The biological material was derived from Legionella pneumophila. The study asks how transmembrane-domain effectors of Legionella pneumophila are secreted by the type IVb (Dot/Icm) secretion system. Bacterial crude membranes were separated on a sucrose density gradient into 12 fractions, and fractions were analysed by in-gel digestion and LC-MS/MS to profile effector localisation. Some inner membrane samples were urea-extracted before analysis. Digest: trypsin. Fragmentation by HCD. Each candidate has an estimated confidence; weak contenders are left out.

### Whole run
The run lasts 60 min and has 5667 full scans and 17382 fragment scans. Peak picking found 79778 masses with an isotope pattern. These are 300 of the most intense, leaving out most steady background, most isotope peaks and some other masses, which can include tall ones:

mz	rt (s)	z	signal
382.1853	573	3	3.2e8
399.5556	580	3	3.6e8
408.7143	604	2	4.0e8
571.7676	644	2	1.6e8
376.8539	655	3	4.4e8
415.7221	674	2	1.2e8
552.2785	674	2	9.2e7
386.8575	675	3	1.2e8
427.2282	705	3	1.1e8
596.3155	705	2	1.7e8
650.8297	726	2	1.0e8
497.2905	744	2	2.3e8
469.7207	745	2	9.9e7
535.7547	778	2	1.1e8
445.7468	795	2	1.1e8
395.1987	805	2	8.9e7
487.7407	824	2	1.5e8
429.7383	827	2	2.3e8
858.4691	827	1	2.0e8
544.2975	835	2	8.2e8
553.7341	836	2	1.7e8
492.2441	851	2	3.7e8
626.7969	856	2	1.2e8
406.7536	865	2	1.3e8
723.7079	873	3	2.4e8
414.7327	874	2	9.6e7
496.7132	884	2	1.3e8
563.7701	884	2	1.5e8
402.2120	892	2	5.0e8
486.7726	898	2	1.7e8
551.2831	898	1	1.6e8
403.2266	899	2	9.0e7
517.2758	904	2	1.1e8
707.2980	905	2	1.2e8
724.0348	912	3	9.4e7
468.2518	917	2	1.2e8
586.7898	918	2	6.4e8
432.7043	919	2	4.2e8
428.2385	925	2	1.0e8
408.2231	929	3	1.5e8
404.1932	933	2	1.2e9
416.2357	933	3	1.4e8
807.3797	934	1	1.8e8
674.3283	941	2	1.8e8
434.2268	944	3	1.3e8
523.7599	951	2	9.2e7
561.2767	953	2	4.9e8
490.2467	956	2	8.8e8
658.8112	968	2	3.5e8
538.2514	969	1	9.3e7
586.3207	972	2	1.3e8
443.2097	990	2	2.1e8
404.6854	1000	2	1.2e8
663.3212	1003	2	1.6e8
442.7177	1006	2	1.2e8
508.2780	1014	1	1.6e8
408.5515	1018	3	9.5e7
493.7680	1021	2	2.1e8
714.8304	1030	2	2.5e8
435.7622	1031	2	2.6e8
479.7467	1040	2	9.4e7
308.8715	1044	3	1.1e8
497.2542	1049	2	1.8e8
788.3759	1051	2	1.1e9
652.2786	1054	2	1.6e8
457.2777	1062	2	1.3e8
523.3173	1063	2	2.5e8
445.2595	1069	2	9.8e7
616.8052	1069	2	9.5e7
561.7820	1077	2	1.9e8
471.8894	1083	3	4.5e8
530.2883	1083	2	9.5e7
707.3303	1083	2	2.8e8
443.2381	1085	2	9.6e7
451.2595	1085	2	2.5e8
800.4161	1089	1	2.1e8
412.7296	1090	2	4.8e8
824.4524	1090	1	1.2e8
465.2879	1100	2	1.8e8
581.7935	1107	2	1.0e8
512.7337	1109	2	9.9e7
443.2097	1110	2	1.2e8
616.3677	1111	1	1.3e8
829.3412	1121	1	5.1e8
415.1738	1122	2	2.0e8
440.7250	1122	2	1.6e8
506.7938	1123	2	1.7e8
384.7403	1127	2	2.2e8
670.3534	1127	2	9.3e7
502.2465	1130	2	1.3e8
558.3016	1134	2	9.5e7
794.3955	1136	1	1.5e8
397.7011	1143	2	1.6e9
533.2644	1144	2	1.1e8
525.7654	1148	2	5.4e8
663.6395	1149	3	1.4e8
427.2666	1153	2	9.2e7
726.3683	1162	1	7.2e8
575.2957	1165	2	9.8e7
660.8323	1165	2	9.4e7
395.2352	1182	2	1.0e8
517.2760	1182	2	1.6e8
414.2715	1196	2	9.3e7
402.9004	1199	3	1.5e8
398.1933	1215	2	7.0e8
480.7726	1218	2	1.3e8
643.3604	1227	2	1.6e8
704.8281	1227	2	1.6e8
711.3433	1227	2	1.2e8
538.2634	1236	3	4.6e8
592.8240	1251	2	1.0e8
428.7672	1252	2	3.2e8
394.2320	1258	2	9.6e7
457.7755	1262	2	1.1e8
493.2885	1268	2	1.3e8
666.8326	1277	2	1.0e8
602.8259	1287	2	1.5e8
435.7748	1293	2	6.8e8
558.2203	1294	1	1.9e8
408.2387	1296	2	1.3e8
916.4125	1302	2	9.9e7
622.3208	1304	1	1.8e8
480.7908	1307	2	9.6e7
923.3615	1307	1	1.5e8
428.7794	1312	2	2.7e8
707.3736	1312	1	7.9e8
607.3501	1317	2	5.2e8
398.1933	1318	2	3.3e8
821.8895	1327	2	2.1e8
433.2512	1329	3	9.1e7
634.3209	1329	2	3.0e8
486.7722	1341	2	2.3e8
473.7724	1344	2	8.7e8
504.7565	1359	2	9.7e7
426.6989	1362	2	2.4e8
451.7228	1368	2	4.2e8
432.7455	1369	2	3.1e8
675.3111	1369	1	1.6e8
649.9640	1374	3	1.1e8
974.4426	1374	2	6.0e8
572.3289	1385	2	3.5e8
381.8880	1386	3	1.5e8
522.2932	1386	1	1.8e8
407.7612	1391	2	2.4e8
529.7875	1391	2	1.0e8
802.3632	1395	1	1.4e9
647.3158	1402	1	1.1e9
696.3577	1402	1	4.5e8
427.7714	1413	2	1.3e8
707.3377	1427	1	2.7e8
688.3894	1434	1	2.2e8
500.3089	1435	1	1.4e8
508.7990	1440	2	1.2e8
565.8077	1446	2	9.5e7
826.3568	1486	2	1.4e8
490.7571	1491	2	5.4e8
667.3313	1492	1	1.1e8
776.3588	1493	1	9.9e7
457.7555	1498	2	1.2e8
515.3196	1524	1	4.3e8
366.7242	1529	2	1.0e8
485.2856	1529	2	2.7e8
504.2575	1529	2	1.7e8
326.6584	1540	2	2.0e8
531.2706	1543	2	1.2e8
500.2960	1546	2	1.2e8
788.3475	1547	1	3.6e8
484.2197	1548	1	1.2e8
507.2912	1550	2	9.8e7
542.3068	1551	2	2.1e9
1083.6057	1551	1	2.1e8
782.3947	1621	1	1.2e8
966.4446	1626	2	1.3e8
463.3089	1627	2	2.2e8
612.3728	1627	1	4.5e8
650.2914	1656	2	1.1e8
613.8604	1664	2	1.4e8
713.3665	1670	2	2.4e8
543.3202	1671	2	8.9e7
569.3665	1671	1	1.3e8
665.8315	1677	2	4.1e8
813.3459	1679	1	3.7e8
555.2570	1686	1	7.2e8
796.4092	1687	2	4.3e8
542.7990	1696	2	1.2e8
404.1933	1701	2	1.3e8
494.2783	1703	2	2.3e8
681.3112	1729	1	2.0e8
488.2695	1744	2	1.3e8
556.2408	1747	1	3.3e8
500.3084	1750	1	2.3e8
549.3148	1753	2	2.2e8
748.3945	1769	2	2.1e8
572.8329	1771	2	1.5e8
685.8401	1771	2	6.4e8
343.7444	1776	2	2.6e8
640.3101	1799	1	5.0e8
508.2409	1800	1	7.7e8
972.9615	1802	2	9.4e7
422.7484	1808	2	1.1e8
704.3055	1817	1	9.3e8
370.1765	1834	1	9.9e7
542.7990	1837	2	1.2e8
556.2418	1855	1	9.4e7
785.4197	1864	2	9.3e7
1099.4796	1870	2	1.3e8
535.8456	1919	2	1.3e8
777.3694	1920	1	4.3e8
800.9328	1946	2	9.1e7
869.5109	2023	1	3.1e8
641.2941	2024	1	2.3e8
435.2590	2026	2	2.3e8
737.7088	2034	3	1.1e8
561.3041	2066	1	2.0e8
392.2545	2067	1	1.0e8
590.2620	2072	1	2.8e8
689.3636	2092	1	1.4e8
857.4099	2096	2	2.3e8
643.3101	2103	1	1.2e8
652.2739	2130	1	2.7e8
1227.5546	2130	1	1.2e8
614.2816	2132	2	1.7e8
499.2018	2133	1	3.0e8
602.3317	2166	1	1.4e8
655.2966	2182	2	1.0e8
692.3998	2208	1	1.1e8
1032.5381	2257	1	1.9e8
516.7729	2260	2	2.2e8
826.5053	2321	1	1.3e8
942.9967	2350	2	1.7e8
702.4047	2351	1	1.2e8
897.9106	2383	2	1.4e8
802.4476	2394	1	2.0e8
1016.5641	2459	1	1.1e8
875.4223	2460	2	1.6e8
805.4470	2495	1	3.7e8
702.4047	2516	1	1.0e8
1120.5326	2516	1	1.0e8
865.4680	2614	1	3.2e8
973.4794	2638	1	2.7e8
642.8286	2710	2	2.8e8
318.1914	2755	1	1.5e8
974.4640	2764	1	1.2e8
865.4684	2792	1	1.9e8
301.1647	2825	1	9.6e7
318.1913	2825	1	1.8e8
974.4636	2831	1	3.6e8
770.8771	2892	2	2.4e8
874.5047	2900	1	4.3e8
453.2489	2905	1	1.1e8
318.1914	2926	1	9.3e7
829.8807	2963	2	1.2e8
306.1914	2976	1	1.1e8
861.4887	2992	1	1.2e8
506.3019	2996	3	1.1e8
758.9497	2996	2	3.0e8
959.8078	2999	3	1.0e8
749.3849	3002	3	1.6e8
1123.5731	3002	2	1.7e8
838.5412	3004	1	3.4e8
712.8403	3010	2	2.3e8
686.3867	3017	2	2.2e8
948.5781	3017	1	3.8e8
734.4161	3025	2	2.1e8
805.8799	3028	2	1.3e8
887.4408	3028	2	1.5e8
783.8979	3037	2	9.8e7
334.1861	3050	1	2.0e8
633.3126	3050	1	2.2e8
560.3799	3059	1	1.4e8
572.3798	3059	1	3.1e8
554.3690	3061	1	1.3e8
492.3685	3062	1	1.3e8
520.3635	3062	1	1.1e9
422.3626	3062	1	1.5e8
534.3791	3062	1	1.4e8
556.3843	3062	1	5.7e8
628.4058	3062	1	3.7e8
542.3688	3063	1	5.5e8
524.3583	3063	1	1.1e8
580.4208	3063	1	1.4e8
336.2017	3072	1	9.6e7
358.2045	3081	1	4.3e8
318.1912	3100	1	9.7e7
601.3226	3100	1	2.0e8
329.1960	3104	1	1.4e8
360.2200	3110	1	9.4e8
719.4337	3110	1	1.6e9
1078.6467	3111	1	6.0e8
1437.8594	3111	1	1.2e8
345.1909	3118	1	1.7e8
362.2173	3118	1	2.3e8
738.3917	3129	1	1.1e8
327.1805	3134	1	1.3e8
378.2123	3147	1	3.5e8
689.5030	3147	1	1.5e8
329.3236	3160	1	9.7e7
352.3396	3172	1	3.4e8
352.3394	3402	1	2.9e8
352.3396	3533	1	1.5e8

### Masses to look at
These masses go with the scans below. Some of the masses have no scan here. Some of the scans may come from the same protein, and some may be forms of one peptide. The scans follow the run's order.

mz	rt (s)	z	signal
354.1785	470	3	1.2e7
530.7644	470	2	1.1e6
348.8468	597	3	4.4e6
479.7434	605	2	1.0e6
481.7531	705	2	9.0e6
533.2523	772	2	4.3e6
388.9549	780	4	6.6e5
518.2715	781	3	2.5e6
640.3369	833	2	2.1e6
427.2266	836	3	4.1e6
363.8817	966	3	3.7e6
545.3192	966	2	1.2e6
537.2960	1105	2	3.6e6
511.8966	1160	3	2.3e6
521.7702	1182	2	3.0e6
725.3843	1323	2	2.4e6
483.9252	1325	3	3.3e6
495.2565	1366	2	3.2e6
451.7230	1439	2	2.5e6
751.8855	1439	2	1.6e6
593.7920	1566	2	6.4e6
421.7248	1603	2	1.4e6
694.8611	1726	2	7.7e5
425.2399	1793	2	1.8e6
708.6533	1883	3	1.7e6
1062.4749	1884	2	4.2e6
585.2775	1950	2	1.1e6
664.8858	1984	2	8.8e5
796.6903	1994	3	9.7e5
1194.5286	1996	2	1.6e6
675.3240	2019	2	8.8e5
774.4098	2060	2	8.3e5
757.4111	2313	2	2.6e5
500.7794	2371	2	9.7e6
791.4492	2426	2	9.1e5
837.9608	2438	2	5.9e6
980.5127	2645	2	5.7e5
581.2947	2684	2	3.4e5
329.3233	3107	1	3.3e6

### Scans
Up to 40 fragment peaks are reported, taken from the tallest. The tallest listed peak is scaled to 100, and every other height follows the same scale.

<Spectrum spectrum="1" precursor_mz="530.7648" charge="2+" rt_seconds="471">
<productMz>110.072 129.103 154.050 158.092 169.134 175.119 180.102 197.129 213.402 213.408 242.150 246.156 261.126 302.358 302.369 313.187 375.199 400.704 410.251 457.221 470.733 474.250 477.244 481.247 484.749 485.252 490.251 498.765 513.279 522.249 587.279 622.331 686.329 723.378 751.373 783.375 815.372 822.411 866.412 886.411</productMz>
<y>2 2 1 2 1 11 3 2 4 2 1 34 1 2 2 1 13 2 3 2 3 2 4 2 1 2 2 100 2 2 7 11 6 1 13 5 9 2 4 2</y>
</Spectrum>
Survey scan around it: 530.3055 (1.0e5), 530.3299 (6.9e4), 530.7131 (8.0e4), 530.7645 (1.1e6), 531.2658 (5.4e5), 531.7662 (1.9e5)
Ions assigned:
175.119  y1+ +R
246.156  y2+ +A
375.199  y3+ +E
587.279  y5+ +PD
400.704  y7++ +GR
261.126  b2+ +IM[+15.9949]
474.250  b4+ +GR
686.329  b6+ +PD
815.372  b7+ +E
886.411  b8+ +A
158.092  y1-NH3+
783.375  y7-NH3+
197.129  b2-CH4SO+
410.251  b4-CH4SO+
457.221  b4-NH3+
622.331  b6-CH4SO+
751.373  b7-CH4SO+
822.411  b8-CH4SO+
498.765  precursor-CH4SO++
522.249  precursor-NH3++
Candidates, best first:
1. IM[+15.9949]GRPDEAR - firm, 99%

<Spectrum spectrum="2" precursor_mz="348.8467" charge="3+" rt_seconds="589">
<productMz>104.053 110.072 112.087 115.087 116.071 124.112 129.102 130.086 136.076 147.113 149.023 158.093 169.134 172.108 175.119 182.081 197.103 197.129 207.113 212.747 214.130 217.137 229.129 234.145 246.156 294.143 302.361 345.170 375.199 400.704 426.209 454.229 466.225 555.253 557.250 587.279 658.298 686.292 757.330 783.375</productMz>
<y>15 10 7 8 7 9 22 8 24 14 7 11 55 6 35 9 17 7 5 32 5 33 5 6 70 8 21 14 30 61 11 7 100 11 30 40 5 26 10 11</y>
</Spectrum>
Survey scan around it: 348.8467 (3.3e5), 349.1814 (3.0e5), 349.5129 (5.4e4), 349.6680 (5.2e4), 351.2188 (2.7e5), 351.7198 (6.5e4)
Compared with scan 1, this peptide measures about 16.00 Da lighter. Shared peaks include scan 1's y1+, y2+, y3+, y5+ and y7++.
Ions assigned:
175.119  y1+ +R
246.156  y2+ +A
375.199  y3+ +E
587.279  y5+ +PD
294.143  y5++
400.704  y7++ +GR
466.225  y8++ +M
158.093  y1-NH3+
229.129  y2-NH3+
783.375  y7-NH3+
217.137  a2+
214.130  int(GR)
345.170  int(MGR)
426.209  int(GRPD)
104.053  imm(M)
112.087  imm(R-NH3)
Candidates, best first:
1. IMGRPDEAR - firm, 99%

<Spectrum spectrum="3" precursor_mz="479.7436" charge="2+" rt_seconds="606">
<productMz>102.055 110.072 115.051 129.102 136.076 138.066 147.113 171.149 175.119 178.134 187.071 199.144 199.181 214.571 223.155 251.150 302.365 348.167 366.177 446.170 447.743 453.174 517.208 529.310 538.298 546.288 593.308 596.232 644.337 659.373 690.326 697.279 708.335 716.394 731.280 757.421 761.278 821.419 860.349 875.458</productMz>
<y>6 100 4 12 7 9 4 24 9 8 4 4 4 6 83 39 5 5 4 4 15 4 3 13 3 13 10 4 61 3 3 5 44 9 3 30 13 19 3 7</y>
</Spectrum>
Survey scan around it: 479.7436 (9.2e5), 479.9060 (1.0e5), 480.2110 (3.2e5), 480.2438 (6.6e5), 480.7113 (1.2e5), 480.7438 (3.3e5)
Ions assigned:
175.119  y1+ +R
593.308  y5+
708.335  y6+ +D
821.419  y7+ +I
251.150  b2+ +HI
366.177  b3+ +D
529.310  y5-CH4SO+
644.337  y6-CH4SO+
690.326  y6-H2O+
757.421  y7-CH4SO+
348.167  b3-H2O+
223.155  a2+
447.743  precursor-CH4SO++
110.072  imm(H)
Candidates, best first:
1. HIDSIM[+15.9949]AR - firm, 99%

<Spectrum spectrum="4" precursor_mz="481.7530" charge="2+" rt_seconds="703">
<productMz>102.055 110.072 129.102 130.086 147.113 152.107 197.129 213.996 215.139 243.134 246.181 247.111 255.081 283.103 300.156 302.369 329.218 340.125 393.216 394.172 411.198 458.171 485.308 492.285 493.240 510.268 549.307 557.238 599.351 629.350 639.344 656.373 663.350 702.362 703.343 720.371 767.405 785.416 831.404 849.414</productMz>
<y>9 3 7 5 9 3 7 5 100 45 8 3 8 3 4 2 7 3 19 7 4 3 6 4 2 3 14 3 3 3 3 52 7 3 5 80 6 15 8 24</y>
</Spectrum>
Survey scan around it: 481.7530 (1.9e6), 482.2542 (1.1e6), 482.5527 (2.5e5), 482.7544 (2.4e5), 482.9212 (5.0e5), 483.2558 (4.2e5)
Ions assigned:
147.113  y1+ +K
246.181  y2+ +V
393.216  y3+ +M[+15.9949]
492.285  y4+ +V
549.307  y5+ +G
663.350  y6+ +N
720.371  y7+ +G
849.414  y8+ +E
243.134  b2+ +LE
300.156  b3+ +G
129.102  y1-H2O+
130.086  y1-NH3+
329.218  y3-CH4SO+
485.308  y5-CH4SO+
599.351  y6-CH4SO+
656.373  y7-CH4SO+
703.343  y7-NH3+
785.416  y8-CH4SO+
831.404  y8-H2O+
215.139  a2+
247.111  int(VM[+15.9949])
102.055  imm(E)
Candidates, best first:
1. LEGNGVM[+15.9949]VK - firm, 99%

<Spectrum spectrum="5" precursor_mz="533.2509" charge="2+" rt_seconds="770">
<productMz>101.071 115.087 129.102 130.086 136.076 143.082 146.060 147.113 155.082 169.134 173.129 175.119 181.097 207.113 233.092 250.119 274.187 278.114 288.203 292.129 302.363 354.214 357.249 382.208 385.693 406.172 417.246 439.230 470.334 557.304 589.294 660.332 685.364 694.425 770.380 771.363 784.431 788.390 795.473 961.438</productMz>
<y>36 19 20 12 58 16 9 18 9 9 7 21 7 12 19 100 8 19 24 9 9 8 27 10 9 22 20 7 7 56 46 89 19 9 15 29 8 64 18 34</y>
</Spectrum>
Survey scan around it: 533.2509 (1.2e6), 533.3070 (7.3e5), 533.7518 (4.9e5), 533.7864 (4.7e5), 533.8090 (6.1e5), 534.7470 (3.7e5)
Ions assigned:
175.119  y1+ +R
288.203  y2+ +I
417.246  y3+ +E
589.294  y5+ +GD
660.332  y6+ +A
788.390  y7+ +Q
278.114  b2+ +NY
406.172  b3+ +Q
770.380  y7-H2O+
771.363  y7-NH3+
385.693  y7-H2O++
250.119  a2+
292.129  int(YQ)
101.071  imm(Q)
136.076  imm(Y)
Candidates, best first:
1. NYQAGDEIR - good, 90%

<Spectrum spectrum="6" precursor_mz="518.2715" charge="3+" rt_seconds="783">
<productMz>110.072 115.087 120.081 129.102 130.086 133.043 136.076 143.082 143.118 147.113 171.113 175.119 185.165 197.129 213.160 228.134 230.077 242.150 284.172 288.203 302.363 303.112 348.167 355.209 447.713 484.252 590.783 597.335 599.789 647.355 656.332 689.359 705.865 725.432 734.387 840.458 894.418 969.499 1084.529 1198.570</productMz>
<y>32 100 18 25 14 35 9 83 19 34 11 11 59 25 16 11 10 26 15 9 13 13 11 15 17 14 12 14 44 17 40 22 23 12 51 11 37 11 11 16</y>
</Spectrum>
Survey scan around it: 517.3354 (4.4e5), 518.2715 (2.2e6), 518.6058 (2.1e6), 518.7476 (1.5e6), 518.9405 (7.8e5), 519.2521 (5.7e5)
Ions assigned:
147.113  y1+ +K
284.172  y2+ +H
355.209  y3+ +A
484.252  y4+ +E
597.335  y5+ +I
725.432  y6+ +K
840.458  y7+ +D
969.499  y8+ +E
1084.529  y9+ +D
1198.570  y10+ +N
599.789  y10++
656.332  y11++ +I
705.865  y12++ +V
143.082  b2+ +AA
242.150  b3+ +V
129.102  y1-H2O+
130.086  y1-NH3+
590.783  y10-H2O++
115.087  a2+
143.118  int(AV-CO)
171.113  int(AV)
185.165  int(VI-CO)
213.160  int(VI)
228.134  int(IN)
230.077  int(ND)
110.072  imm(H)
Candidates, best first:
1. AAVINDEDKIEAHK - firm, 99%

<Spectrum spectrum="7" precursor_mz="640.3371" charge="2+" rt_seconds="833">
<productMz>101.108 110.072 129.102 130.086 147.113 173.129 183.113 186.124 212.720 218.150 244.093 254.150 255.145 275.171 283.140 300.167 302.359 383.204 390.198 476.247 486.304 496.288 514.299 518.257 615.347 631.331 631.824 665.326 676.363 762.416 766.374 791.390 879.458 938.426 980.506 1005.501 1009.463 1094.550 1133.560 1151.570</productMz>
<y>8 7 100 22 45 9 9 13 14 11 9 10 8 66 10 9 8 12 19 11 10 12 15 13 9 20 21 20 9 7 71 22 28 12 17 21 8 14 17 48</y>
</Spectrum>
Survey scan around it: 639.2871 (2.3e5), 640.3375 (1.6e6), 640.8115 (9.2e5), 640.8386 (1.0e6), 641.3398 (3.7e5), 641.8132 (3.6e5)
Ions assigned:
147.113  y1+ +K
218.150  y2+ +A
275.171  y3+ +G
390.198  y4+ +D
518.257  y5+ +Q
665.326  y6+ +F
766.374  y7+ +T
879.458  y8+ +I
980.506  y9+ +T
1094.550  y10+ +N
1151.570  y11+ +G
186.124  b2+ +KG
300.167  b3+ +N
514.299  b5+ +TI
615.347  b6+ +T
762.416  b7+ +F
1005.501  b9+ +QD
1133.560  b11+ +GA
129.102  y1-H2O+
130.086  y1-NH3+
283.140  b3-NH3+
383.204  b4-H2O+
496.288  b5-H2O+
101.108  a1+
486.304  a5+
631.331  precursor-H2O++
631.824  precursor-NH3++
244.093  int(QD)
Candidates, best first:
1. KGNTITFQDGAK - firm, 99%

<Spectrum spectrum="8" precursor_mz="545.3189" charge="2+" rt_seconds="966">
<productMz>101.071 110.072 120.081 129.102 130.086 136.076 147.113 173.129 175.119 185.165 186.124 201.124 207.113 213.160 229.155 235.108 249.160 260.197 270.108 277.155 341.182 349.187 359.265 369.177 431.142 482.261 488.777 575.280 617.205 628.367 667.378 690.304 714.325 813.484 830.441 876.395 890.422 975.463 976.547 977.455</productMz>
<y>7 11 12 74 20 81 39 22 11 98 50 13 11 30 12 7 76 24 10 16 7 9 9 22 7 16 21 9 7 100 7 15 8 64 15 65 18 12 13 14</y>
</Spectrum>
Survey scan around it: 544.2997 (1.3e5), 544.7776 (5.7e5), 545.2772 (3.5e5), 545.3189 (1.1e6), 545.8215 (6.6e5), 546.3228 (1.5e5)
Ions assigned:
147.113  y1+ +K
260.197  y2+ +I
359.265  y3+ +V
628.367  y6+ +PGD
813.484  y8+ +GK
976.547  y9+ +Y
488.777  y9++
277.155  b2+ +LY
830.441  b8+
129.102  y1-H2O+
130.086  y1-NH3+
249.160  a2+
185.165  int(VI-CO)
186.124  int(GK)
213.160  int(VI)
270.108  int(PGD)
349.187  int(YGK)
369.177  int(PGDV)
482.261  int(PGDVI)
136.076  imm(Y)
Candidates, best first:
1. LYGKPGDVIK - firm, 99%

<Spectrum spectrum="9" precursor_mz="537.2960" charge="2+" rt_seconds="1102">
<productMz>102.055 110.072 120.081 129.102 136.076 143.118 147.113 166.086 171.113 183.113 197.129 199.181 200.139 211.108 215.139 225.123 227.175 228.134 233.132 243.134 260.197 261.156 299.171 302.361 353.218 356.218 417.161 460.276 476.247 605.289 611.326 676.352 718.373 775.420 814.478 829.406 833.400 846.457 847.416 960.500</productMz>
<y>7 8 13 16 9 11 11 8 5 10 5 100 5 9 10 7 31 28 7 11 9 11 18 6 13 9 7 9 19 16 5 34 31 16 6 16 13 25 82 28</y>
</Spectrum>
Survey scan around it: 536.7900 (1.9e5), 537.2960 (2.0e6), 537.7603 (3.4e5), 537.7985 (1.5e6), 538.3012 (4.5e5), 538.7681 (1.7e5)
Ions assigned:
147.113  y1+ +K
260.197  y2+ +I
460.276  y4+ +AE
676.352  y6+ +TD
775.420  y7+ +V
846.457  y8+ +A
960.500  y9+ +N
228.134  b2+ +IN
299.171  b3+ +A
129.102  y1-H2O+
211.108  b2-NH3+
200.139  a2+
417.161  int(TDAE)
102.055  imm(E)
Candidates, best first:
1. INAVTDAEIK - firm, 98%
Probably co-isolated: IIELESQGGK (2+, m/z 537.30): b2+ 227.175, y3+ 261.156, b3+ 356.218, y5+ 476.247, y6+ 605.289, y7+ 718.373, y8+ 847.416

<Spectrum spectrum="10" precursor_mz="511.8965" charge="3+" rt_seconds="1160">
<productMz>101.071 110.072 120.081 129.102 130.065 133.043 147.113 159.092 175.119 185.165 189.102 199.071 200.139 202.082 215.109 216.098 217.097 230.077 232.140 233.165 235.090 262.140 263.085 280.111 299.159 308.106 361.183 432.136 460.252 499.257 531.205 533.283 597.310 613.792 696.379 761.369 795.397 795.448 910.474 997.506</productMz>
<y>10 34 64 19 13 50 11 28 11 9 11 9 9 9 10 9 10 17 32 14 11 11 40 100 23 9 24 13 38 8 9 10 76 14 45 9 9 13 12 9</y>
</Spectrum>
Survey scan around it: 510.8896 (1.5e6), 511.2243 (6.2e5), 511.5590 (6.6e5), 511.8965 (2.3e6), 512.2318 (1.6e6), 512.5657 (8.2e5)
Ions assigned:
175.119  y1+ +R
232.140  y2+ +G
361.183  y3+ +E
460.252  y4+ +V
597.310  y5+ +H
299.159  y5++
696.379  y6+ +V
795.448  y7+ +V
910.474  y8+ +D
997.506  y9+ +S
499.257  y9++
613.792  y11++ +DN
308.106  b2+ +C[+57.0215]F
133.043  a1+
280.111  a2+
202.082  int(NS)
230.077  int(DN)
432.136  int(DNSD)
110.072  imm(H)
120.081  imm(F)
Candidates, best first:
1. C[+57.0215]FDNSDVVHVEGR - firm, 99%

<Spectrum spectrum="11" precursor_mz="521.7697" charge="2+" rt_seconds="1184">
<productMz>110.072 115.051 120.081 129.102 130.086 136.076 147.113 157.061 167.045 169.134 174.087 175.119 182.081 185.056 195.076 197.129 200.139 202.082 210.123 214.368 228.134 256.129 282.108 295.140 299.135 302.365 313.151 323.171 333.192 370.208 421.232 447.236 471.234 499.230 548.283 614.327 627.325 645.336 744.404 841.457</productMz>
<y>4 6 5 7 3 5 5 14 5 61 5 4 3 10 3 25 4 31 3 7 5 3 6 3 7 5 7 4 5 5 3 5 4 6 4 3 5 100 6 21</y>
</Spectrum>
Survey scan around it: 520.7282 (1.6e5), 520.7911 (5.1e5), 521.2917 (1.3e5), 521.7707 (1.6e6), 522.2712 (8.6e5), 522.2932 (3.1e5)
Ions assigned:
147.113  y1+ +K
333.192  y2+ +W
447.236  y3+ +N
548.283  y4+ +T
645.336  y5+ +P
323.171  y5++
744.404  y6+ +V
841.457  y7+ +P
421.232  y7++
202.082  b2+ +SN
299.135  b3+ +P
129.102  y1-H2O+
130.086  y1-NH3+
627.325  y5-H2O+
185.056  b2-NH3+
282.108  b3-NH3+
174.087  a2+
169.134  int(PV-CO)
197.129  int(PV)
295.140  int(PTN-H2O)
313.151  int(PTN)
499.230  int(PTNW)
Candidates, best first:
1. SNPVPTNWK - firm, 99%

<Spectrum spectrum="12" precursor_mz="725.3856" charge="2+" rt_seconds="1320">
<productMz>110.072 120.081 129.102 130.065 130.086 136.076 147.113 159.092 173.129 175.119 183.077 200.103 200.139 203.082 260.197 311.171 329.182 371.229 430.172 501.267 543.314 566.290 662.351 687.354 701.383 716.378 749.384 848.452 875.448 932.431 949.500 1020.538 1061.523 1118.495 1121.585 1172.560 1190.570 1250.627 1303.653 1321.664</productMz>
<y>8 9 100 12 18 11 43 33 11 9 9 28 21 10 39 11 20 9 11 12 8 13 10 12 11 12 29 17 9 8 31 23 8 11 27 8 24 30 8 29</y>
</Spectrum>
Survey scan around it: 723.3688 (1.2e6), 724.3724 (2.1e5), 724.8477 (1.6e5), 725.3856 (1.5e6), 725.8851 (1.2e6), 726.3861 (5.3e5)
Ions assigned:
147.113  y1+ +K
260.197  y2+ +I
662.351  y5+ +SWE
749.384  y6+ +S
848.452  y7+ +V
949.500  y8+ +T
1020.538  y9+ +A
1121.585  y10+ +T
1250.627  y11+ +E
1321.664  y12+ +A
200.139  b2+ +KA
329.182  b3+ +E
501.267  b5+ +TA
701.383  b7+ +TV
875.448  b9+ +SS
1061.523  b10+ +W
1190.570  b11+ +E
1303.653  b12+ +I
129.102  y1-H2O+
130.086  y1-NH3+
371.229  y3-H2O+
311.171  b3-H2O+
1172.560  b11-H2O+
716.378  precursor-H2O++
159.092  imm(W)
Candidates, best first:
1. KAETATVSSWEIK - firm, 99%

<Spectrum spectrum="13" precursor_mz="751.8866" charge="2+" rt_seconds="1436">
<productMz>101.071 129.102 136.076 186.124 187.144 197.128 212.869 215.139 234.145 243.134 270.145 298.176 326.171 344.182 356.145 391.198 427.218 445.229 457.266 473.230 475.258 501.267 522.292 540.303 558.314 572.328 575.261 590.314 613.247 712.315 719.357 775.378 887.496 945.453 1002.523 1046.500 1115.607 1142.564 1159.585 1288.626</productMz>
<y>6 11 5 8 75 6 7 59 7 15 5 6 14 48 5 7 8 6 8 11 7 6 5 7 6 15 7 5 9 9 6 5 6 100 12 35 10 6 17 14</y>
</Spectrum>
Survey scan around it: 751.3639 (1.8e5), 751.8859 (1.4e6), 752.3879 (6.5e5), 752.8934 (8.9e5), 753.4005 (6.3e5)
Ions assigned:
234.145  y2+ +SK
590.314  y5+ +EQV
719.357  y6+ +E
945.453  y8+ +PE
473.230  y8++
1046.500  y9+ +T
1159.585  y10+ +L
1288.626  y11+ +E
215.139  b2+ +TL
344.182  b3+ +E
457.266  b4+ +L
558.314  b5+ +T
129.102  y1-H2O+
1142.564  y10-NH3+
197.128  b2-H2O+
326.171  b3-H2O+
540.303  b5-H2O+
187.144  a2+
243.134  int(LE)
356.145  int(PEE)
613.247  int(PEEEQ)
712.315  int(PEEEQV)
101.071  imm(Q)
Candidates, best first:
1. TLELTPEEEQVSK - firm, 99%

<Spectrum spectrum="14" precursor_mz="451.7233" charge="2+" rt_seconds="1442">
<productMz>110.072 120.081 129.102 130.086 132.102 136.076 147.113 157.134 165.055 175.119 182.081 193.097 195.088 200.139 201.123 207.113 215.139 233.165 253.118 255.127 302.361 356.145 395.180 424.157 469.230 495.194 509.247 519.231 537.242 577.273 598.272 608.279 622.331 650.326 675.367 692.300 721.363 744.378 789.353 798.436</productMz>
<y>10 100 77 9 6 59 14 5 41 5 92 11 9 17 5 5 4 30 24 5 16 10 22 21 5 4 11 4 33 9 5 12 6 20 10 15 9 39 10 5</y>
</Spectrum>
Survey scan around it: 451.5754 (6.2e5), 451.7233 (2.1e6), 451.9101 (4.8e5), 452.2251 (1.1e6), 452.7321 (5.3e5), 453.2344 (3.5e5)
Ions assigned:
182.081  y1+ +Y
253.118  y2+ +A
195.088  b2+ +GH
424.157  b4+ +ND
537.242  b5+ +I
650.326  b6+ +L
721.363  b7+ +A
519.231  b5-H2O+
509.247  a5+
622.331  a6+
110.072  imm(H)
136.076  imm(Y)
Candidates, best first:
1. GHNDILAY - firm, 99%

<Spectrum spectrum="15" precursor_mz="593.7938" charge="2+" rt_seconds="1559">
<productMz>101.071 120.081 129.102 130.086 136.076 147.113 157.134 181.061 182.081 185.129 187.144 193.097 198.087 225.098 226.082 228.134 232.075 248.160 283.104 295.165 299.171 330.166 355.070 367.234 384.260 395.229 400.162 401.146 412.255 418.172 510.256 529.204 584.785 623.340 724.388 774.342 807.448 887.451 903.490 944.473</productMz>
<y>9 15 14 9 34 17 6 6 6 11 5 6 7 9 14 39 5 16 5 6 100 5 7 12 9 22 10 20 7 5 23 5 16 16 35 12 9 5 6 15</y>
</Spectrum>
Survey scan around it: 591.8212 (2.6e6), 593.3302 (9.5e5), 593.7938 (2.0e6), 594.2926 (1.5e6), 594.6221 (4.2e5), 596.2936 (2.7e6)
Ions assigned:
147.113  y1+ +K
248.160  y2+ +T
395.229  y3+ +F
510.256  y4+ +D
623.340  y5+ +I
724.388  y6+ +T
887.451  y7+ +Y
944.473  y8+ +G
129.102  y1-H2O+
130.086  y1-NH3+
225.098  b2-H2O+
226.082  b2-NH3+
283.104  b3-NH3+
774.342  b7-H2O+
101.071  a1+
584.785  precursor-H2O++
330.166  int(TID)
120.081  imm(F)
136.076  imm(Y)
Candidates, best first:
1. QNGYTIDFTK - firm, 99%

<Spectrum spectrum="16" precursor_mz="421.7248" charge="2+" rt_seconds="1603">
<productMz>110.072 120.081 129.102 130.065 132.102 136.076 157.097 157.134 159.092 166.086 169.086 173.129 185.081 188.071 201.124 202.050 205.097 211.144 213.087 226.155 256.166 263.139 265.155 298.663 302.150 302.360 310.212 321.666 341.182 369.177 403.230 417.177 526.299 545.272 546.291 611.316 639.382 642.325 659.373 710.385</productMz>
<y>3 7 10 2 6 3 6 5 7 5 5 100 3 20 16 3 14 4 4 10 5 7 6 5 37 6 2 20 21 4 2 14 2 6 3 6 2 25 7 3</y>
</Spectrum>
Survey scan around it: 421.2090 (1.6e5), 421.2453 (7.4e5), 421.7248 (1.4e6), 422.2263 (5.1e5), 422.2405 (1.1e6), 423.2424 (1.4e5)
Ions assigned:
205.097  y1+ +W
302.150  y2+ +P
417.177  y3+ +D
545.272  y4+ +K
642.325  y5+ +P
321.666  y5++
201.124  b2+ +SL
173.129  a2+
211.144  int(LP)
213.087  int(DP)
226.155  int(PK)
341.182  int(PKD)
159.092  imm(W)
Candidates, best first:
1. SLPKDPW - firm, 98%

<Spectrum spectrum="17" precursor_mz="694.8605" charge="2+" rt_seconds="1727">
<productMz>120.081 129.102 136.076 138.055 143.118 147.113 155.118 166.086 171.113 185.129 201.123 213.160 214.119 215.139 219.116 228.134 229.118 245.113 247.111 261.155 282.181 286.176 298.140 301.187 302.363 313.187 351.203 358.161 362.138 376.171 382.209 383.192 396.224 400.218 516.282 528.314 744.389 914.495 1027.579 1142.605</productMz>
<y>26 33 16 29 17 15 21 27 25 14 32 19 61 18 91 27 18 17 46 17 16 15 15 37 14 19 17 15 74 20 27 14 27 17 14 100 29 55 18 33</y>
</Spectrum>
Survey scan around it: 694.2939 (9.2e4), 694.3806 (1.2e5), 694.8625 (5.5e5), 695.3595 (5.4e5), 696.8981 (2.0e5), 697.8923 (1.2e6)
Ions assigned:
147.113  y1+ +K
261.155  y2+ +N
528.314  y5+ +PGL
744.389  y7+ +SE
914.495  y9+ +GL
1027.579  y10+ +L
1142.605  y11+ +D
247.111  b2+ +M[+15.9949]V
362.138  b3+ +D
129.102  y1-H2O+
298.140  b3-CH4SO+
219.116  a2+
143.118  int(LG-CO)
171.113  int(LG)
201.123  int(LS)
228.134  int(LN)
229.118  int(DL)
382.209  int(PGLN)
Candidates, best first:
1. M[+15.9949]VDLGLSEPGLNK - firm, 99%

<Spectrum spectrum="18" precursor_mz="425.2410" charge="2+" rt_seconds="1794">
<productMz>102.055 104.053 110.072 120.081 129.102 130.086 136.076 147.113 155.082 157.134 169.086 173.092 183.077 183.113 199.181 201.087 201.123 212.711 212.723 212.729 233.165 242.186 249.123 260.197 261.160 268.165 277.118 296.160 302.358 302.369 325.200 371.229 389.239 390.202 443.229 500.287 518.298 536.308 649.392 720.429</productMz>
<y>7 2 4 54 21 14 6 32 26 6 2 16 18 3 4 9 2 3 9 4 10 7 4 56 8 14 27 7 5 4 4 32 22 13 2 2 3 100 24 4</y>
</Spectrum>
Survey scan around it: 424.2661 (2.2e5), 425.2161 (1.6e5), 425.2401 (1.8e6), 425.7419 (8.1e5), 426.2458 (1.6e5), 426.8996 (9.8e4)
Ions assigned:
147.113  y1+ +K
260.197  y2+ +L
389.239  y3+ +E
536.308  y4+ +F
649.392  y5+ +I
325.200  y5++
720.429  y6+ +A
201.087  b2+ +EA
129.102  y1-H2O+
130.086  y1-NH3+
242.186  y2-H2O+
371.229  y3-H2O+
518.298  y4-H2O+
183.077  b2-H2O+
296.160  b3-H2O+
443.229  b4-H2O+
102.055  a1+
173.092  a2+
233.165  int(IF-CO)
249.123  int(FE-CO)
261.160  int(IF)
277.118  int(FE)
390.202  int(IFE)
120.081  imm(F)
Candidates, best first:
1. EAIFELK - fair, 65%
2. EALFELK - speculative, 30%
These differ only by I and L, which have the same mass.

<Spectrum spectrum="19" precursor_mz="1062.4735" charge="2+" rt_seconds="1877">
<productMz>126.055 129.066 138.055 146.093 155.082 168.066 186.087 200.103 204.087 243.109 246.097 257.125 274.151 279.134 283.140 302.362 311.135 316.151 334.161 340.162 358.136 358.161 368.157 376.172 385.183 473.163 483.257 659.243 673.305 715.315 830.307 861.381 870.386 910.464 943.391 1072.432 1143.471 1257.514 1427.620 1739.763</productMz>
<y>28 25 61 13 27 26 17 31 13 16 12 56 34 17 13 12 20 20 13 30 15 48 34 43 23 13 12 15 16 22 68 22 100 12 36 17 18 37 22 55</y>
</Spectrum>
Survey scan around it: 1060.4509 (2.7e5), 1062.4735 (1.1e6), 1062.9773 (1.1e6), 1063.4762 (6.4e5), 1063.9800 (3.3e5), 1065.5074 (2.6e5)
Ions assigned:
243.109  y2+ +HS
358.136  y3+ +D
473.163  y4+ +D
659.243  y5+ +W
830.307  y7+ +GN
943.391  y8+ +I
1072.432  y9+ +E
1143.471  y10+ +A
1257.514  y11+ +N
1427.620  y13+ +GI
1739.763  y17+
870.386  y17++
129.066  b2+ +GA
200.103  b3+ +A
257.125  b4+ +G
385.183  b5+ +Q
861.381  y17-H2O++
368.157  b5-NH3+
155.082  int(PG)
186.087  int(GQ)
283.140  int(GQP)
340.162  int(GQPG)
483.257  int(PGGTGI)
Candidates, best first:
1. GAAGQPGGTGINAEIGNWDDHS - firm, 99%

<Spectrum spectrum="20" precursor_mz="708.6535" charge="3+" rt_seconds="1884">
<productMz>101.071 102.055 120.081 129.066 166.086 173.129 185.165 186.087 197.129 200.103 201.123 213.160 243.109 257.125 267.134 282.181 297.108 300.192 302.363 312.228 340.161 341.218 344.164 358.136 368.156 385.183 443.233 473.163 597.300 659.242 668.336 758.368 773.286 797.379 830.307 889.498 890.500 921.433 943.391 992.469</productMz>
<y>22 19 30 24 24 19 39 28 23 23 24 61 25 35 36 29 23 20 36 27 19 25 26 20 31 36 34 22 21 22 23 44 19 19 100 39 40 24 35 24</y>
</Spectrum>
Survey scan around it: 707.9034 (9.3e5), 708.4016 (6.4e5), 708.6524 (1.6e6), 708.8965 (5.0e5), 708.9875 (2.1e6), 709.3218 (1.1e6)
The same neutral mass as scan 19, in a different charge state and at about the same time. Shared peaks include that scan's b4+, b5+, y2+, y3+, y4+, y5+, y7+ and y8+.
Ions assigned:
243.109  y2+ +HS
358.136  y3+ +D
473.163  y4+ +D
659.242  y5+ +W
773.286  y6+ +N
830.307  y7+ +G
943.391  y8+ +I
129.066  b2+ +GA
200.103  b3+ +A
257.125  b4+ +G
385.183  b5+ +Q
368.156  b5-NH3+
101.071  a2+
340.161  int(GQPG)
102.055  imm(E)
Candidates, best first:
1. GAAGQPGGTGINAEIGNWDDHS - firm, 99%

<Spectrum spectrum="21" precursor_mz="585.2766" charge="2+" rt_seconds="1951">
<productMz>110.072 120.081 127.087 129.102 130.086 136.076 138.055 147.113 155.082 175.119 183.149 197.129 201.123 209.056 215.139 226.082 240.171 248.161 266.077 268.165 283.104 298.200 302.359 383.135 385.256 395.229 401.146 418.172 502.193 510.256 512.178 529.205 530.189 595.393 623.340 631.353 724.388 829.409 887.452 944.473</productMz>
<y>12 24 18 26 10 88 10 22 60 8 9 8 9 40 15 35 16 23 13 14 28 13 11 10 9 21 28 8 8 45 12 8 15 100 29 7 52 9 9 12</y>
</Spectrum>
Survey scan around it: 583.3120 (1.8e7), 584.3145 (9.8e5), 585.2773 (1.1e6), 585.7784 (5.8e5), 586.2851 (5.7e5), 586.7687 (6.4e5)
Relative to scan 15, the neutral mass is about 17.03 Da lighter. The peaks in common include that scan's y1+, y2+, y3+, y4+, y5+, y6+, y7+ and y8+.
Ions assigned:
147.113  y1+ +K
248.161  y2+ +T
395.229  y3+ +F
510.256  y4+ +D
623.340  y5+ +I
724.388  y6+ +T
887.452  y7+ +Y
944.473  y8+ +G
226.082  b2+ +[-17.0265]-QN
283.104  b3+ +G
129.102  y1-H2O+
130.086  y1-NH3+
209.056  b2-NH3+
266.077  b3-NH3+
529.205  b5-H2O+
530.189  b5-NH3+
197.129  int(TI-H2O)
215.139  int(TI)
120.081  imm(F)
136.076  imm(Y)
Candidates, best first:
1. [-17.0265]-QNGYTIDFTK - firm, 99%

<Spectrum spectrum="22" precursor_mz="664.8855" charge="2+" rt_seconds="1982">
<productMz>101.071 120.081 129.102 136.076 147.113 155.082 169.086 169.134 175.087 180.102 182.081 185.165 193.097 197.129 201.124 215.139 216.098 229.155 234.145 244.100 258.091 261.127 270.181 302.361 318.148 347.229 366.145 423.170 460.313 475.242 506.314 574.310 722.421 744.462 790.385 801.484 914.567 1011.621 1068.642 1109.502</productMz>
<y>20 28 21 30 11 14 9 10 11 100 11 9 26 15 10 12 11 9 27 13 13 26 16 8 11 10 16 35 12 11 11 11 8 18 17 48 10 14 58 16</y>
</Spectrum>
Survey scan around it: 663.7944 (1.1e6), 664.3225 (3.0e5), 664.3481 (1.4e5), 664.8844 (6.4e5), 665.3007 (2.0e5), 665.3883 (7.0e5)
Ions assigned:
147.113  y1+ +K
234.145  y2+ +S
347.229  y3+ +I
460.313  y4+ +L
744.462  y8+
801.484  y9+ +G
914.567  y10+ +L
1011.621  y11+ +P
506.314  y11++
1068.642  y12+ +G
261.127  b2+ +LM[+15.9949]
318.148  b3+ +G
129.102  y1-H2O+
197.129  b2-CH4SO+
Candidates, best first:
1. LM[+15.9949]GPLGGGAVLISK - firm, 99%

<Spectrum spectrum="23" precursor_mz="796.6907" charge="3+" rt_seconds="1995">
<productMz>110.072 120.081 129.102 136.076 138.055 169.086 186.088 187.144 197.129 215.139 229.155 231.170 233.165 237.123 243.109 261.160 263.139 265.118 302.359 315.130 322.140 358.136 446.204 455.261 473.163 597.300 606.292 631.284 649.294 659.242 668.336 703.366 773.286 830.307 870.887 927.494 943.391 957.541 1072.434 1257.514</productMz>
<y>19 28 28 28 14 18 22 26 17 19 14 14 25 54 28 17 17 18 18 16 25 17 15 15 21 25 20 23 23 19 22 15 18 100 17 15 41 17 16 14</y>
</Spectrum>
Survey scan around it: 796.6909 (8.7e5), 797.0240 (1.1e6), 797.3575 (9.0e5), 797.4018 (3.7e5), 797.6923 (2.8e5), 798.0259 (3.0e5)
Relative to scan 20, the neutral mass is about 264.11 Da heavier. Shared peaks include that scan's y2+, y3+, y4+, y5+, y6+, y7+ and y8+. Moved by the same mass: scan 20's b5+ to 649.294 (b7+ here).
Ions assigned:
243.109  y2+ +HS
358.136  y3+ +D
473.163  y4+ +D
659.242  y5+ +W
773.286  y6+ +N
830.307  y7+ +G
943.391  y8+ +I
1072.434  y9+ +E
1257.514  y11+ +NA
265.118  b2+ +TY
322.140  b3+ +G
649.294  b7+
446.204  b5-H2O+
631.284  b7-H2O+
237.123  a2+
186.088  int(GQ)
315.130  int(NAE)
110.072  imm(H)
136.076  imm(Y)
Candidates, best first:
1. TYGAAGQPGGTGINAEIGNWDDHS - firm, 99%

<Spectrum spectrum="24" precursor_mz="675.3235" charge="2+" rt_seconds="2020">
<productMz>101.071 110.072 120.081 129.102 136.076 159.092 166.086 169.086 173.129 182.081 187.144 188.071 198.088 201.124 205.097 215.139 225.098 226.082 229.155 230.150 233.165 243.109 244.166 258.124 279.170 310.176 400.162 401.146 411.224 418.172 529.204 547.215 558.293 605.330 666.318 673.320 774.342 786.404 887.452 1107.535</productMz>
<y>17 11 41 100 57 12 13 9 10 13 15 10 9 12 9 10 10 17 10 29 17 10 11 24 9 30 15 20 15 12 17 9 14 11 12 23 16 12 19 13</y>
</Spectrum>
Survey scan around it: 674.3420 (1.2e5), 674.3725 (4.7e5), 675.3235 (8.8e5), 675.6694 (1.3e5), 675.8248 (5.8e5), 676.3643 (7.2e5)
Against scan 15, this peptide measures about 163.06 Da heavier. Moved by the same mass: scan 15's y1+ to 310.176 (y2+ here), y2+ to 411.224 (y3+ here), y3+ to 558.293 (y4+ here), y4+ to 673.320 (y5+ here), y5+ to 786.404 (y6+ here).
Ions assigned:
182.081  y1+ +Y
310.176  y2+ +K
411.224  y3+ +T
558.293  y4+ +F
673.320  y5+ +D
786.404  y6+ +I
887.452  y7+ +T
1107.535  y9+ +GY
243.109  b2+ +QN
225.098  b2-H2O+
226.082  b2-NH3+
547.215  b5-NH3+
774.342  b7-H2O+
101.071  a1+
666.318  precursor-H2O++
187.144  int(TI-CO)
215.139  int(TI)
230.150  int(TK)
120.081  imm(F)
136.076  imm(Y)
Candidates, best first:
1. QNGYTIDFTKY - firm, 99%

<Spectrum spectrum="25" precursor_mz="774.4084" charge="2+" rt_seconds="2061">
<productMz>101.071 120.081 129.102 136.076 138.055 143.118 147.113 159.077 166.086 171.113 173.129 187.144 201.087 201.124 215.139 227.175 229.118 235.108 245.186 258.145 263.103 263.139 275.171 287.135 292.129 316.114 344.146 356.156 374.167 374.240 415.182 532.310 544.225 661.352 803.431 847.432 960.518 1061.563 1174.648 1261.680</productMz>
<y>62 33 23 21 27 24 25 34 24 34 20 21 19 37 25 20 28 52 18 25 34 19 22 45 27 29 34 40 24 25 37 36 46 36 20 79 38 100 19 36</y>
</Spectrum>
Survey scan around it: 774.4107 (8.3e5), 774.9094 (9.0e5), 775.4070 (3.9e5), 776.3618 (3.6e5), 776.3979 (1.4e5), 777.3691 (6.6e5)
Ions assigned:
147.113  y1+ +K
275.171  y2+ +Q
374.240  y3+ +V
532.310  y5+ +SA
661.352  y6+ +E
847.432  y7+ +W
960.518  y8+ +L
1061.563  y9+ +T
1174.648  y10+ +I
1261.680  y11+ +S
159.077  b2+ +TG
287.135  b3+ +Q
374.167  b4+ +S
129.102  y1-H2O+
258.145  y2-NH3+
356.156  b4-H2O+
143.118  int(AV-CO)
171.113  int(AV)
173.129  int(SI-CO)
187.144  int(IT-CO)
201.124  int(SI)
215.139  int(IT)
101.071  imm(Q)
Candidates, best first:
1. TGQSITLWESAVQK - firm, 99%

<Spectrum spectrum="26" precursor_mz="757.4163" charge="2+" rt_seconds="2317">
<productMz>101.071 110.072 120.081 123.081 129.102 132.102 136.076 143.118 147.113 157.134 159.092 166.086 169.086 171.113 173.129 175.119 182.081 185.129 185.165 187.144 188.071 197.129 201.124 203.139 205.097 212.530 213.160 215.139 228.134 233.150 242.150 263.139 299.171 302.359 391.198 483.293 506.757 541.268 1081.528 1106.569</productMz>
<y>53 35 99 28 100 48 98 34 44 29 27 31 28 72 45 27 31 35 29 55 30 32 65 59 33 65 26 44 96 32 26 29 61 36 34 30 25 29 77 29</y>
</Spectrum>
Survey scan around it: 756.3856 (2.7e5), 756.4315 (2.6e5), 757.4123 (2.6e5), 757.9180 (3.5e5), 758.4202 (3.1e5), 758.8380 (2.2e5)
Ions assigned:
132.102  y1+ +L
203.139  y2+ +A
228.134  b2+ +VQ
299.171  b3+ +A
483.293  b5+ +LA
185.129  y2-H2O+
1081.528  b11-H2O+
101.071  imm(Q)
Candidates, best first:
1. VQALASQENASIVAL - good, 90%

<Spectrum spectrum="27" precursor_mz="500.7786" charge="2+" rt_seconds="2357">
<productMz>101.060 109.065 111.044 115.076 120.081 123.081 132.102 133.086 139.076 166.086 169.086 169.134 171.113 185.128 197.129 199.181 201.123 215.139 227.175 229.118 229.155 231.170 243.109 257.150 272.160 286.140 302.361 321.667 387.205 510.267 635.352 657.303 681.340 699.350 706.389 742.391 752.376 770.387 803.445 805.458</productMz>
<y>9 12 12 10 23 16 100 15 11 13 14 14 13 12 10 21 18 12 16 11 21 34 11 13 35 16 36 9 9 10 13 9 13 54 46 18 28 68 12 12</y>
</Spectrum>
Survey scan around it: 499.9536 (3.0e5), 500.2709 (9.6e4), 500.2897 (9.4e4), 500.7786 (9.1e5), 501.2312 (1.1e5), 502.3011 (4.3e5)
Ions assigned:
132.102  y1+ +L
231.170  y2+ +V
699.350  b8+
770.387  b9+ +A
197.129  b2-CH4SO+
510.267  b5-H2O+
635.352  b8-CH4SO+
681.340  b8-H2O+
706.389  b9-CH4SO+
752.376  b9-H2O+
805.458  b10-CH4SO+
742.391  a9+
243.109  int(GGGA)
Candidates, best first:
1. LM[+15.9949]GPLGGGAVL - tentative, 60%

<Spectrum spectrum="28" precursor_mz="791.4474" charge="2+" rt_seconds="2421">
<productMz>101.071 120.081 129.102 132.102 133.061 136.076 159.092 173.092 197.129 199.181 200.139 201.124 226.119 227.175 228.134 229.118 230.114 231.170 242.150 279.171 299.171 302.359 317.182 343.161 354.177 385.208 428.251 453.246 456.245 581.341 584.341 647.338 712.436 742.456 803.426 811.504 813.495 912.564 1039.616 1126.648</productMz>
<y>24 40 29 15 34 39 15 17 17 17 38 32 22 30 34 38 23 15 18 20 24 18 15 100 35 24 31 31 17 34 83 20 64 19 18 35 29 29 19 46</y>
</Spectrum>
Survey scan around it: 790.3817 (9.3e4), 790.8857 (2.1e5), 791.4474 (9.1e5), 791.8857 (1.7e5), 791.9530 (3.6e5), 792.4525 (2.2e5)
Ions assigned:
132.102  y1+ +I
231.170  y2+ +V
584.341  y5+ +PQQ
712.436  y6+ +K
811.504  y7+ +V
1039.616  y9+ +DI
1126.648  y10+ +S
229.118  b2+ +LD
343.161  b3+ +N
456.245  b4+ +L
201.124  a2+
428.251  a4+
354.177  int(PQQ)
453.246  int(PQQV)
101.071  imm(Q)
Candidates, best first:
1. LDNLSDIVKPQQVI - tentative, 50%
2. LDNLSDIVKPQQVL - tentative, 50%
These differ only by I and L, which have the same mass.

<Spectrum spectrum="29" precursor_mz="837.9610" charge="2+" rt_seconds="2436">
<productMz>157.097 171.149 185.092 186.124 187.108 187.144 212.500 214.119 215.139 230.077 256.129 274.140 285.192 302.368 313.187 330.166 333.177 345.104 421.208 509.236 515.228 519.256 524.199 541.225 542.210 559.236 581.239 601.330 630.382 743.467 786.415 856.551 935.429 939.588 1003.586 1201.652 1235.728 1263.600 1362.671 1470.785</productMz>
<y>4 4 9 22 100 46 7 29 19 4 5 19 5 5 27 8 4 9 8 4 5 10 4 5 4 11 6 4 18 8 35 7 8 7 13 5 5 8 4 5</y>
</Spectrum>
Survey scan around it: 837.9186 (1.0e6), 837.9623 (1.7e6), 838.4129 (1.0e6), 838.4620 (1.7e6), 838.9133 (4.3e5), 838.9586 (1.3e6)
Ions assigned: no ion series assigned
Candidates, best first: unknown

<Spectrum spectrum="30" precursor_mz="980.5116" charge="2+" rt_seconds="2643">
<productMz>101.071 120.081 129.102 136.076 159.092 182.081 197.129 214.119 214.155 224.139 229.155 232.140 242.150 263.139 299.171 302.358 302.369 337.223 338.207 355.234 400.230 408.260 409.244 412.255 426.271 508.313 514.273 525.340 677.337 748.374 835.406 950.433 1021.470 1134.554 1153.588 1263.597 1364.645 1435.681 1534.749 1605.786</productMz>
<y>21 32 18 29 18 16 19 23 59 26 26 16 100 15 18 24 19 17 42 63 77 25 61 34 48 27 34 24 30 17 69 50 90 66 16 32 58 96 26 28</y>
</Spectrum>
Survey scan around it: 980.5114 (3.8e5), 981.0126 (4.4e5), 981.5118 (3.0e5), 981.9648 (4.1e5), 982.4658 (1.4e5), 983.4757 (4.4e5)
Ions assigned:
232.140  y2+ +GR
400.230  y4+ +PA
514.273  y5+ +N
677.337  y6+ +Y
748.374  y7+ +A
835.406  y8+ +S
950.433  y9+ +D
1021.470  y10+ +A
1134.554  y11+ +I
1263.597  y12+ +E
1364.645  y13+ +T
1435.681  y14+ +A
1534.749  y15+ +V
1605.786  y16+ +A
242.150  b2+ +QL
355.234  b3+ +I
426.271  b4+ +A
525.340  b5+ +V
224.139  b2-H2O+
337.223  b3-H2O+
338.207  b3-NH3+
408.260  b4-H2O+
409.244  b4-NH3+
508.313  b5-NH3+
101.071  a1+
214.155  a2+
136.076  imm(Y)
Candidates, best first:
1. QLIAVATEIADSAYNPAGR - firm, 99%

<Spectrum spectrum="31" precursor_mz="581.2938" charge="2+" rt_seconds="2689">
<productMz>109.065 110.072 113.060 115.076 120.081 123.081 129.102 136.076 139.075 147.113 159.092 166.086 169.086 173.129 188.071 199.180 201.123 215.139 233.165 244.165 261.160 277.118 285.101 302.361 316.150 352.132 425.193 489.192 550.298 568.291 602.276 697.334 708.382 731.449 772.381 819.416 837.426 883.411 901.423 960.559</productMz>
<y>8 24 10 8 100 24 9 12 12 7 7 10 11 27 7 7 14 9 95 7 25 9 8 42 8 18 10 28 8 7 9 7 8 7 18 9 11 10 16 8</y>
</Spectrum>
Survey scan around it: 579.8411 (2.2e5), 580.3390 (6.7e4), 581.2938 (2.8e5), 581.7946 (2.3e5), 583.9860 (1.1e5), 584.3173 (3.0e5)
Ions assigned:
352.132  y2+ +M[+15.9949]W
489.192  y3+ +H
602.276  y4+ +I
772.381  y6+ +GI
901.423  y7+ +E
261.160  b2+ +LF
425.193  y3-CH4SO+
708.382  y6-CH4SO+
837.426  y7-CH4SO+
883.411  y7-H2O+
233.165  a2+
277.118  int(FE)
285.101  int(HM[+15.9949])
110.072  imm(H)
120.081  imm(F)
159.092  imm(W)
Candidates, best first:
1. LFEGIIHM[+15.9949]W - firm, 99%

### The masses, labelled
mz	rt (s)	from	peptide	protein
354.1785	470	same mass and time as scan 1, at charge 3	IM[+15.9949]GRPDEAR	gspG
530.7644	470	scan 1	IM[+15.9949]GRPDEAR	gspG
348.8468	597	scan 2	IMGRPDEAR	gspG
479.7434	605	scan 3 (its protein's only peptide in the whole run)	HIDSIM[+15.9949]AR	cyoE (rests on one peptide)
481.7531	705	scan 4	LEGNGVM[+15.9949]VK	Outer-membrane lipoprotein LolB (Q5ZY27)
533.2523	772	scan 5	NYQAGDEIR	DUF58 domain-containing protein (A0AAN5PI40)
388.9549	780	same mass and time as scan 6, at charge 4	AAVINDEDKIEAHK	odp2
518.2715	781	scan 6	AAVINDEDKIEAHK	odp2
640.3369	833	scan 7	KGNTITFQDGAK	Outer-membrane lipoprotein LolB (Q5ZY27)
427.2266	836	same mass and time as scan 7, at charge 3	KGNTITFQDGAK	Outer-membrane lipoprotein LolB (Q5ZY27)
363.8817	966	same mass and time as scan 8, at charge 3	LYGKPGDVIK	odp2
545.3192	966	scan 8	LYGKPGDVIK	odp2
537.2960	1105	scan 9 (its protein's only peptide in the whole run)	INAVTDAEIK	Insulinase family protein (A0AAN5KSQ1) (rests on one peptide)
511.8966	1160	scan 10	C[+57.0215]FDNSDVVHVEGR	engD
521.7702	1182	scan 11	SNPVPTNWK	gspG
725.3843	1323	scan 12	KAETATVSSWEIK	Outer-membrane lipoprotein LolB (Q5ZY27)
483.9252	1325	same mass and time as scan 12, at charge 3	KAETATVSSWEIK	Outer-membrane lipoprotein LolB (Q5ZY27)
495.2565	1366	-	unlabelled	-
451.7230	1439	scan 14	GHNDILAY	DUF58 domain-containing protein (A0AAN5PI40)
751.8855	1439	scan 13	TLELTPEEEQVSK	engD
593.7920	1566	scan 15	QNGYTIDFTK	Outer-membrane lipoprotein LolB (Q5ZY27)
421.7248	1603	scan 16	SLPKDPW	gspG
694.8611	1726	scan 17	M[+15.9949]VDLGLSEPGLNK	engD
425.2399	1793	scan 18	EAIFELK (I or L uncertain)	engD
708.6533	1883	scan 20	GAAGQPGGTGINAEIGNWDDHS	gspG
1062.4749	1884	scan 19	GAAGQPGGTGINAEIGNWDDHS	gspG
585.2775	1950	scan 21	[-17.0265]-QNGYTIDFTK	Outer-membrane lipoprotein LolB (Q5ZY27)
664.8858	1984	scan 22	LM[+15.9949]GPLGGGAVLISK	Outer-membrane lipoprotein LolB (Q5ZY27)
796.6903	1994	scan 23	TYGAAGQPGGTGINAEIGNWDDHS	gspG
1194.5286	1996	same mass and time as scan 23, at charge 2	TYGAAGQPGGTGINAEIGNWDDHS	gspG
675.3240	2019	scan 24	QNGYTIDFTKY	Outer-membrane lipoprotein LolB (Q5ZY27)
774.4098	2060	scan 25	TGQSITLWESAVQK	ravY
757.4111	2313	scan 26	VQALASQENASIVAL	engD
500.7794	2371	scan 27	LM[+15.9949]GPLGGGAVL (uncertain)	Outer-membrane lipoprotein LolB (Q5ZY27), if the peptide is right
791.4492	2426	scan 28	LDNLSDIVKPQQVI (I or L uncertain)	engD
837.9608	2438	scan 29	unlabelled	-
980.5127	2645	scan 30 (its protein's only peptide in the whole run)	QLIAVATEIADSAYNPAGR	dnaB (rests on one peptide)
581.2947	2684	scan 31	LFEGIIHM[+15.9949]W	ravY
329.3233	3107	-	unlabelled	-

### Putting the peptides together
- Scans 1, 2, 11, 16, 19, 20 and 23: 5 peptides of Type II secretion system core protein G (gspG, A0AAN5Q898). These scans cover residues 30-38, 79-87, 92-98 and 117-140 of its 140 residues.
- Scans 4, 7, 12, 15, 21, 22 and 24: 6 peptides of Outer-membrane lipoprotein LolB (lpg0547, Q5ZY27). These scans cover residues 39-51, 81-106, 159-169 and 183-191 of its 199 residues. Scan 27 may belong here too.
- Scans 5 and 14: 2 peptides of DUF58 domain-containing protein (JBJ86_04010, A0AAN5PI40). These scans cover residues 52-60 and 213-220 of its 303 residues.
- Scans 6 and 8: 2 peptides of Dihydrolipoamide acetyltransferase component of pyruvate dehydrogenase complex (odp2, A0A129JKL0). These scans cover residues 58-67 and 325-338 of its 370 residues.
- Scans 10, 13, 17, 18, 26 and 28: 6 peptides of Ribosome-binding ATPase YchF (engD, A0A378KC87). These scans cover residues 51-64, 106-118, 157-163, 180-192, 222-236 and 256-268 of its 363 residues.
- Scans 25 and 31: 2 peptides of Dot/Icm T4SS effector RavY (ravY, A0AAN5PEV5). These scans cover residues 62-75 and 182-190 of its 248 residues.